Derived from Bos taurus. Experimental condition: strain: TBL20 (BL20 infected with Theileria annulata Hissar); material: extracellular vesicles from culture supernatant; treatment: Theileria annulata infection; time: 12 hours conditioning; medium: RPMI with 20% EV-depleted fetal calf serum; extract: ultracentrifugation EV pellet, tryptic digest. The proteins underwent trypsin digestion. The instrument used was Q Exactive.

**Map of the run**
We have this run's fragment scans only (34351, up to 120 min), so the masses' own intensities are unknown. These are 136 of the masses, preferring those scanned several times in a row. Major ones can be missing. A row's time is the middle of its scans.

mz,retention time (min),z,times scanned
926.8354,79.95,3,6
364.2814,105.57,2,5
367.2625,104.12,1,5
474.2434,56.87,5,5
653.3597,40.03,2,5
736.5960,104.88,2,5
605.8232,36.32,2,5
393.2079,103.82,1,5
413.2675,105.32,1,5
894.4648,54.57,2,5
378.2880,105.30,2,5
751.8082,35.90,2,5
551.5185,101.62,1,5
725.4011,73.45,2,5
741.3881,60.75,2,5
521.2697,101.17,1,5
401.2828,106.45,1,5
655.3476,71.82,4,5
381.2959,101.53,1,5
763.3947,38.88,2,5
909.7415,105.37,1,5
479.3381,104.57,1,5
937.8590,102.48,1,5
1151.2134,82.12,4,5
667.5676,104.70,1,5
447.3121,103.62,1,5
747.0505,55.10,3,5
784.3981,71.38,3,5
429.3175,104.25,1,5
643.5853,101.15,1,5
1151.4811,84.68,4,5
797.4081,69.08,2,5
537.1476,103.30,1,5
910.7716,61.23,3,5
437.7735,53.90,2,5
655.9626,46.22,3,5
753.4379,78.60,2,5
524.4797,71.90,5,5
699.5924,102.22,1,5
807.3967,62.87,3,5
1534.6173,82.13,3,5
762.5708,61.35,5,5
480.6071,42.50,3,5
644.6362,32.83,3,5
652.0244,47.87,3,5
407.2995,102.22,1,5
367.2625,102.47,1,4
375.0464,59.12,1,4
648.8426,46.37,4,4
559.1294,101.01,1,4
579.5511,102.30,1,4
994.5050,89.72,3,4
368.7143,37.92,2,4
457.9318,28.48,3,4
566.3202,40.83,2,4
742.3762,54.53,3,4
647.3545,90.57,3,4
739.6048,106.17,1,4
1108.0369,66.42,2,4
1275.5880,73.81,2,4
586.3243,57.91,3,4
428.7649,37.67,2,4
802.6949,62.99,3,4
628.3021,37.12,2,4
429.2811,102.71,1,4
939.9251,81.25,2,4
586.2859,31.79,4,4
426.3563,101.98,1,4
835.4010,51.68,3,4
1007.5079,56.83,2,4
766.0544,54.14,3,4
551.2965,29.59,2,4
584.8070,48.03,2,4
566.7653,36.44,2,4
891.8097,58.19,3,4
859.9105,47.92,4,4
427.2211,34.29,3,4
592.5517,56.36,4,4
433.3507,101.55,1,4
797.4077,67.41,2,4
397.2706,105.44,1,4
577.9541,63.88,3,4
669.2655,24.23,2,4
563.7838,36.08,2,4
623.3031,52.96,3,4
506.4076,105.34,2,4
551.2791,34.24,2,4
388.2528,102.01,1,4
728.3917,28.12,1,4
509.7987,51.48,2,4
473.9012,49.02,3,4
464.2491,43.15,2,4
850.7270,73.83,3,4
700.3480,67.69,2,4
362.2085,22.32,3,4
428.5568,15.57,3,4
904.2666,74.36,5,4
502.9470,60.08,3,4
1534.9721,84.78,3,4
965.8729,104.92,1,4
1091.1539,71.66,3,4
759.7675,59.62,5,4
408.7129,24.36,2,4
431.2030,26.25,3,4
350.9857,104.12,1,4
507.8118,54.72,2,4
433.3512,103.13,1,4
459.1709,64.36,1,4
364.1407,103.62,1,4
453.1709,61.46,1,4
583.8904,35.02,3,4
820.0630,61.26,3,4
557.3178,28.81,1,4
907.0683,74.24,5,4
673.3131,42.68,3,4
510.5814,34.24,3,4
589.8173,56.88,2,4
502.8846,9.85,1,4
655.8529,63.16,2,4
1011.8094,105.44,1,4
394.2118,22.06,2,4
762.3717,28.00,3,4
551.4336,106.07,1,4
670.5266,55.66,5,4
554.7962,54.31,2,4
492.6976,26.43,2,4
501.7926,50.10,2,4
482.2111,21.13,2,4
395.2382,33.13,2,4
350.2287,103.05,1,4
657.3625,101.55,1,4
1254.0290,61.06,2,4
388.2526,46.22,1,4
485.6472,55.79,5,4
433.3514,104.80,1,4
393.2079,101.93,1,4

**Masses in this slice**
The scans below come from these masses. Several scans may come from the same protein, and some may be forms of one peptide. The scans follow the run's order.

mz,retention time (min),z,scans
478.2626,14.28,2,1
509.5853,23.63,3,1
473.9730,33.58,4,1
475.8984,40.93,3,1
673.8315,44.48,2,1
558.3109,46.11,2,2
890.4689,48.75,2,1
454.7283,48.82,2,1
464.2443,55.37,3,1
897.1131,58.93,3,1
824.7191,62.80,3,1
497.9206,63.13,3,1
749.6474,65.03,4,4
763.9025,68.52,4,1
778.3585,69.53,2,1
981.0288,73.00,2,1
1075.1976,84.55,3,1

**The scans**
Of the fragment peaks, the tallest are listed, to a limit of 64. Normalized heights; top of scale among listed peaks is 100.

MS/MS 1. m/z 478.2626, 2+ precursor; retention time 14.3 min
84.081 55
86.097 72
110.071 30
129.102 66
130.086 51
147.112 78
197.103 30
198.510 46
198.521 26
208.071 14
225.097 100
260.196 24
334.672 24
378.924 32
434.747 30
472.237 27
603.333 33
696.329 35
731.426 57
Top hit: SHKDEVIK
Conf.: near certain
Interpreted peaks:
225.097  b2
147.112  y1
86.097  immonium L/I
129.102  y1-H2O
731.426  y6
84.081  immonium K-NH3
130.086  y1-NH3
696.329  b6
603.333  y5
110.071  immonium H
197.103  a2
434.747  y7(2+)
472.237  int(KDEV)
260.196  y2

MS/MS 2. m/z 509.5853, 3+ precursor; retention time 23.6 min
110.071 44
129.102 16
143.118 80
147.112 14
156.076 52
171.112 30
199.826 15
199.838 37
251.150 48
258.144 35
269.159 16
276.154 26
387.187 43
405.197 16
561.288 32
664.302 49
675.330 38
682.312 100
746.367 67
Top hit: LHEGSSAVANGVEEK
Conf.: near certain
Interpreted peaks:
682.312  b7
143.118  int(AV-CO)
746.367  y7
664.302  b7-H2O
251.150  b2
110.071  immonium H
387.187  y3-H2O
675.330  y6
258.144  y2-H2O
561.288  y5
171.112  int(AV)
276.154  y2
129.102  y1-H2O
405.197  y3
147.112  y1

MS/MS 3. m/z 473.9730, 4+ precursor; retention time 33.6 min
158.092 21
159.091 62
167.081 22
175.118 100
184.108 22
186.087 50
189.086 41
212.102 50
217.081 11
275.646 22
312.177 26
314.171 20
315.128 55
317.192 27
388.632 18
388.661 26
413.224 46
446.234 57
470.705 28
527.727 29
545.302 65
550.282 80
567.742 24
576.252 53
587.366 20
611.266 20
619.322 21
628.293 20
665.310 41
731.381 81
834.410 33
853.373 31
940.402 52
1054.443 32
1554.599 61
Top hit: NAELEAIPNSGMDHTHR as its M+1 isotope
Conf.: near certain
Interpreted peaks:
175.118  y1
550.282  y4
315.128  b3
576.252  y10(2+)
940.402  y8
212.102  int(PN)
186.087  b2
413.224  y3
665.310  y5
1054.443  y9
853.373  y7
527.727  y9(2+)
470.705  y8(2+)
312.177  y2
567.742  y10-NH3(2+)
184.108  int(PN-CO)
275.646  y4(2+)
158.092  a2
628.293  b6
314.171  int(AEL)
611.266  b6-NH3

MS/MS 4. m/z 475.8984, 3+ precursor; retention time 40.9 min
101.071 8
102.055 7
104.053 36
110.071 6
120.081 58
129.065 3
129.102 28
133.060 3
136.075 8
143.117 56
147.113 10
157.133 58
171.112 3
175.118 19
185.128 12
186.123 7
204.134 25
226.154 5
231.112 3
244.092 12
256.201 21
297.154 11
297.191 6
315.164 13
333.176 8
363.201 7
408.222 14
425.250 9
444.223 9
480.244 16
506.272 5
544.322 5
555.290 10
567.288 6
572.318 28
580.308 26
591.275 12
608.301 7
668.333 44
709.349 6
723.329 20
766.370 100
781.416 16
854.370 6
Top hit: KPAQFMDQFEGK
Conf.: near certain
Interpreted peaks:
120.081  immonium F
104.053  immonium M
129.102  y1-H2O
572.318  b5
204.134  y2
723.329  y6
480.244  y4
408.222  b4-NH3
315.164  y3-H2O
591.275  y5-NH3
297.154  int(PAQ)
147.113  y1
555.290  b5-NH3
425.250  b4
444.223  int(PAQF)
101.071  immonium Q
333.176  y3
102.055  immonium E
186.123  y2-H2O
608.301  y5
854.370  y7
297.191  b3
226.154  b2
544.322  a5

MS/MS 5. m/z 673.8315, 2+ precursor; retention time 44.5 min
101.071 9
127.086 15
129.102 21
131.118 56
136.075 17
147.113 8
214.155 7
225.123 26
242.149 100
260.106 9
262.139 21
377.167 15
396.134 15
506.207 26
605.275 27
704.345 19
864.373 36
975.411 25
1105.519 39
Top hit: LQIQC[Carbamidomethyl]VVEDDK
Conf.: near certain
Interpreted peaks:
242.149  b2
1105.519  y9
864.373  y7
605.275  y5
225.123  b2-NH3
506.207  y4
975.411  y8-NH3
129.102  y1-H2O
262.139  y2
704.345  y6
377.167  y3
260.106  int(C[Carbamidomethyl]V)
101.071  immonium Q
147.113  y1
214.155  a2

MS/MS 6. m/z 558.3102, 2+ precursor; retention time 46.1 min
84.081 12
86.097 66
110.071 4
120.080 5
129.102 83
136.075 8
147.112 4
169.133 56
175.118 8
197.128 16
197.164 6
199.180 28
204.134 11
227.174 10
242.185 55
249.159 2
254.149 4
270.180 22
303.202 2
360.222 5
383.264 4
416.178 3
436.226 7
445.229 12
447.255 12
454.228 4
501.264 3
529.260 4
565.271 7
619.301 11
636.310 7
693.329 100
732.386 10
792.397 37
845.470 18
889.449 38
Top hit: ILPVGAENFR
Conf.: near certain
Interpreted peaks:
693.329  y6
86.097  immonium L/I
169.133  int(PV-CO)
889.449  y8
792.397  y7
199.180  a2
197.128  int(PV)
445.229  y8(2+)
227.174  b2
175.118  y1
636.310  y5
436.226  y3
565.271  y4
120.080  immonium F
254.149  int(PVG)
454.228  int(PVGAE)

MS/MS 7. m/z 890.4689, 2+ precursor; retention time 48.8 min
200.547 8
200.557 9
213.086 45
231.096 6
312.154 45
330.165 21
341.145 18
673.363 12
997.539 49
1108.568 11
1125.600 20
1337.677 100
Top hit: ETVIPDQPQVAEANLR
Conf.: very likely
Interpreted peaks:
1337.677  y12
997.539  y9
312.154  b3-H2O
213.086  b2-H2O
330.165  b3
1125.600  y10
341.145  int(PDQ)
673.363  y6
1108.568  y10-NH3
231.096  b2

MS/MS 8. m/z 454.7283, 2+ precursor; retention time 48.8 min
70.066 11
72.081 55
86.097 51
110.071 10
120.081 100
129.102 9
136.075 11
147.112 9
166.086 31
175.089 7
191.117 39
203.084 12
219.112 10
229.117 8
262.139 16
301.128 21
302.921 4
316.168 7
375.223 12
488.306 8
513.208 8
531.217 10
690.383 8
Top hit: no peptide assigned

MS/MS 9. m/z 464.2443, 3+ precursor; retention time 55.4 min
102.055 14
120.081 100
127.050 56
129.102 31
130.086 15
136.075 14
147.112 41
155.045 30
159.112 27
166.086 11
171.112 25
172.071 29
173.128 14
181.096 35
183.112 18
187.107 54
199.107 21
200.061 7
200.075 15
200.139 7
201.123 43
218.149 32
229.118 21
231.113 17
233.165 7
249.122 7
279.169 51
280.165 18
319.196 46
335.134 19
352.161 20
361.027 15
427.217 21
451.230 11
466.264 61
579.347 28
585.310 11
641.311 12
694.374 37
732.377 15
Top hit: GNPTVEVDLFTAK
Conf.: near certain
Interpreted peaks:
120.081  immonium F
466.264  y4
319.196  y3
201.123  y2-NH3
147.112  y1
694.374  y6
181.096  int(PT-H2O)
218.149  y2
129.102  y1-H2O
155.045  b2-NH3
172.071  b2
579.347  y5
171.112  int(PT-CO)
229.118  int(VE)
199.107  int(PT)
427.217  int(PTVE)
352.161  b4-H2O
231.113  int(FT-H2O)
130.086  y1-NH3
102.055  immonium E
641.311  int(PTVEVD)
451.230  b5-H2O
200.139  y2-H2O
249.122  int(FT)

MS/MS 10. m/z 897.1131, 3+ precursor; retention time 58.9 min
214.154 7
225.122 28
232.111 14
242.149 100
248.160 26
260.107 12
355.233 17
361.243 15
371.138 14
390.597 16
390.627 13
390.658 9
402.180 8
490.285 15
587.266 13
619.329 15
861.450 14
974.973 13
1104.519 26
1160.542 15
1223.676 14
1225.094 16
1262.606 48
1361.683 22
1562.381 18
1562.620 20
Top hit: LQIQC[Carbamidomethyl]VVEDDKVGTDQLEEEITK
Conf.: very likely
Interpreted peaks:
242.149  b2
1262.606  y11
225.122  b2-NH3
248.160  y2
1361.683  y12
355.233  b3
619.329  y5
361.243  y3
490.285  y4
861.450  y7
232.111  int(C[Carbamidomethyl]V-CO)
260.107  int(C[Carbamidomethyl]V)
402.180  int(IQC[Carbamidomethyl])
214.154  a2

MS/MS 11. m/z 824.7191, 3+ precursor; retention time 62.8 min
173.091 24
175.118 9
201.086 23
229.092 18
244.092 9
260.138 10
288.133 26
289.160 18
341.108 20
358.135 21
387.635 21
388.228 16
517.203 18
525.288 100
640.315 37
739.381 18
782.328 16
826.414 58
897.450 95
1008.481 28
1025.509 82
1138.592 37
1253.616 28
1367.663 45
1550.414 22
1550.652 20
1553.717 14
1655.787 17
Top hit: AENNEFITWNDIQASVDHVNR
Conf.: near certain
Interpreted peaks:
525.288  y4
897.450  y8
1025.509  y9
826.414  y7
1367.663  y12
640.315  y5
1138.592  y10
1008.481  y9-NH3
1253.616  y11
288.133  int(TW)
173.091  a2
201.086  b2
358.135  int(ENN)
517.203  int(TWND)
739.381  y6
289.160  y2
229.092  int(NN)
388.228  y3
260.138  int(TW-CO)
244.092  int(EN)
175.118  y1

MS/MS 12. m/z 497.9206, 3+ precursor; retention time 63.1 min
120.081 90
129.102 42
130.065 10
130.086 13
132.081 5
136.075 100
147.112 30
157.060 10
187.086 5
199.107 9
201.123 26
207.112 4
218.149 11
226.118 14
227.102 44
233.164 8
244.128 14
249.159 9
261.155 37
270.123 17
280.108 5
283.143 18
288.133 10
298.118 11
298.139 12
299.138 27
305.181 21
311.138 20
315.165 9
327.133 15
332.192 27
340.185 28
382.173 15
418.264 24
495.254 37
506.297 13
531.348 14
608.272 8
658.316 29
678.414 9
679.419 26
Top hit: unidentified

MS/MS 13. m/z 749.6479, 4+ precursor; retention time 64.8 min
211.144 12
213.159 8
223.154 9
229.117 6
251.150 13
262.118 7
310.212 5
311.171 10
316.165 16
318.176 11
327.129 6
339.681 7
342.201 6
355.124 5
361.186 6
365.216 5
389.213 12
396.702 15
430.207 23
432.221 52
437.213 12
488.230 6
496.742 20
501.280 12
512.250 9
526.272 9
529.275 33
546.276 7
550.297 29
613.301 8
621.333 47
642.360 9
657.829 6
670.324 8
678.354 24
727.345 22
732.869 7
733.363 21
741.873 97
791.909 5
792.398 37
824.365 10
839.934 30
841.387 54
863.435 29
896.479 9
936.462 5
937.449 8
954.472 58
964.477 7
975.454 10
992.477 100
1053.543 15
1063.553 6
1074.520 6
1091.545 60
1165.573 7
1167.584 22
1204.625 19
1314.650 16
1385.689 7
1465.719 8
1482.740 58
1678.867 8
Top hit: HIADLAGNAEVILPVPAFNVINGGSHAGNK
Conf.: near certain
Interpreted peaks:
992.477  b10
741.873  y15(2+)
1091.545  b11
954.472  y10
1482.740  y15
841.387  y9
432.221  b9(2+)
621.333  b6
792.398  b8
529.275  int(PAFNV)
839.934  y17(2+)
550.297  b5
863.435  b9
678.354  b7
430.207  int(PAFN)
727.345  y8
1167.584  y12
733.363  y15-NH3(2+)
496.742  b10(2+)
1204.625  b12
316.165  int(PAF)
1314.650  y13
396.702  b8(2+)
1053.543  y11
251.150  b2
437.213  b4
389.213  y4
211.144  int(LP)
318.176  y3
824.365  y9-NH3
311.171  b6(2+)
975.454  b10-NH3
526.272  y5
896.479  y18(2+)
642.360  int(PAFNVI)
223.154  a2
1678.867  y17
1465.719  y15-NH3
937.449  y10-NH3
670.324  y7
613.301  y6
213.159  int(VI)
1385.689  y14
732.869  y15-H2O(2+)
546.276  b11(2+)
964.477  a10
262.118  int(FN)
339.681  b7(2+)
342.201  int(EVI)
229.117  int(DL)
361.186  int(FNV)
1074.520  b11-NH3
657.829  y13(2+)
488.230  b10-NH3(2+)
1063.553  a11
365.216  int(PVPA)
936.462  y10-H2O
310.212  int(LPV)

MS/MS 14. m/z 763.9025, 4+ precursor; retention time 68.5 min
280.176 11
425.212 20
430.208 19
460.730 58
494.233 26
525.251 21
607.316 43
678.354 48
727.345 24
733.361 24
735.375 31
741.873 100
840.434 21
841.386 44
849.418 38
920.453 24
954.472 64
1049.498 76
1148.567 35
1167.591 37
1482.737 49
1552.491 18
Top hit: [Carbamidomethyl]-HIADLAGNAEVILPVPAFNVINGGSHAGNK
Conf.: long shot
Interpreted peaks:
741.873  y15(2+)
1049.498  b10
954.472  y10
460.730  b9(2+)
1482.737  y15
678.354  b6
841.386  y9
607.316  b5
849.418  b8
1167.591  y12
1148.567  b11
735.375  b7
494.233  b4
733.361  y15-NH3(2+)
727.345  y8
920.453  b9
525.251  b10(2+)
425.212  b8(2+)
430.208  int(PAFN)
280.176  a2

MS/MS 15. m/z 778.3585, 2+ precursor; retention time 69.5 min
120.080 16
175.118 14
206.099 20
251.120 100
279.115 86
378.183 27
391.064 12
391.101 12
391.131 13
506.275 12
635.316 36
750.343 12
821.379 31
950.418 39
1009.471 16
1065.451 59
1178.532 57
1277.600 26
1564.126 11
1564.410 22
Top hit: MFVLDEADEMLSR
Conf.: near certain
Interpreted peaks:
251.120  a2
279.115  b2
1065.451  y9
1178.532  y10
950.418  y8
635.316  y5
821.379  y7
378.183  b3
1277.600  y11
120.080  immonium F
175.118  y1
506.275  y4
750.343  y6

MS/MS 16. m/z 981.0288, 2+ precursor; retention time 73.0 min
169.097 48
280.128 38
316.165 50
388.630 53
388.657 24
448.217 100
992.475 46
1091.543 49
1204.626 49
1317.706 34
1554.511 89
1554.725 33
Against scan 13, this peptide measures about 1034.52 Da lighter. The peaks in common include scan 13's b10, b11 and b12. Moved by the same mass: scan 13's y13 to 280.128 (y2 here), y15 to 448.217 (y4 here).
Top hit: HIADLAGNAEVILPVPAFN
Conf.: very likely
Interpreted peaks:
448.217  y4
316.165  int(PAF)
1204.626  b12
1091.543  b11
169.097  int(PA)
992.475  b10
280.128  y2
1317.706  b13

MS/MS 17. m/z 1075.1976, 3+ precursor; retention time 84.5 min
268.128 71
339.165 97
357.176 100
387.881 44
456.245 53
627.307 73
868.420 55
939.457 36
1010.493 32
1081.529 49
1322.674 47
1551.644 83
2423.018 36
Top hit: [Acetyl]-AATAVNGVAGTSSSGSAAASGAILQAAAGMYEQLK
Conf.: toss-up
Interpreted peaks:
357.176  b4
339.165  b4-H2O
627.307  b7
268.128  b3-H2O
868.420  y7
456.245  b5
1081.529  y10
1322.674  y12
939.457  y8
1010.493  y9

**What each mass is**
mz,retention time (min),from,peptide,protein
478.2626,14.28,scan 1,SHKDEVIK,IQGAP1
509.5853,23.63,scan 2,LHEGSSAVANGVEEK,SEPTIN9
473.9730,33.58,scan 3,NAELEAIPNSGMDHTHR as its M+1 isotope,SLC44A1
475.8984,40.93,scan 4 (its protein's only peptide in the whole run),KPAQFMDQFEGK,SLC38A5 (or a close relative) (rests on one peptide)
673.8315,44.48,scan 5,LQIQC[Carbamidomethyl]VVEDDK,EEF1D (or a close relative)
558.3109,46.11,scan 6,ILPVGAENFR,ENO1
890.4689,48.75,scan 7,ETVIPDQPQVAEANLR,SLC44A1
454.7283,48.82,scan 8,unknown,-
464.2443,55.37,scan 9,GNPTVEVDLFTAK,ENO1
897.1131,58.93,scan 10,LQIQC[Carbamidomethyl]VVEDDKVGTDQLEEEITK,EEF1D
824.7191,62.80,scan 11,AENNEFITWNDIQASVDHVNR,IQGAP1
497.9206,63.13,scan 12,unknown,-
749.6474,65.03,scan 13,HIADLAGNAEVILPVPAFNVINGGSHAGNK,ENO1
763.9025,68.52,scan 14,[Carbamidomethyl]-HIADLAGNAEVILPVPAFNVINGGSHAGNK (only a guess),"ENO1, if the peptide is right"
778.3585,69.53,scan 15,MFVLDEADEMLSR,EIF4A1 (or a close relative)
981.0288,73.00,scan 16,HIADLAGNAEVILPVPAFN,ENO1
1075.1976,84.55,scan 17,[Acetyl]-AATAVNGVAGTSSSGSAAASGAILQAAAGMYEQLK (uncertain),"PSMD8, if the peptide is right"

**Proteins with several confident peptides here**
- Scans 1 and 11: 2 peptides of Ras GTPase-activating-like protein IQGAP1 (IQGAP1, A0A3Q1MIB0). These scans cover residues 510-530 and 804-811 of its 1657 residues.
- Scans 3 and 7: 2 peptides of Choline transporter-like protein (SLC44A1, A0AAA9T4C9). These scans cover residues 99-115 and 297-312 of its 682 residues.
- Scans 5 and 10: 2 peptides of Elongation factor 1-delta (EEF1D, A5D989). These scans cover residues 242-264 of its 280 residues. 1 of the peptides could also come from a close relative.
- Scans 6, 9, 13 and 16: 4 peptides of Alpha-enolase (ENO1, Q9XSJ4). These scans cover residues 16-28, 133-162 and 170-179 of its 434 residues. Scan 14 may belong here too.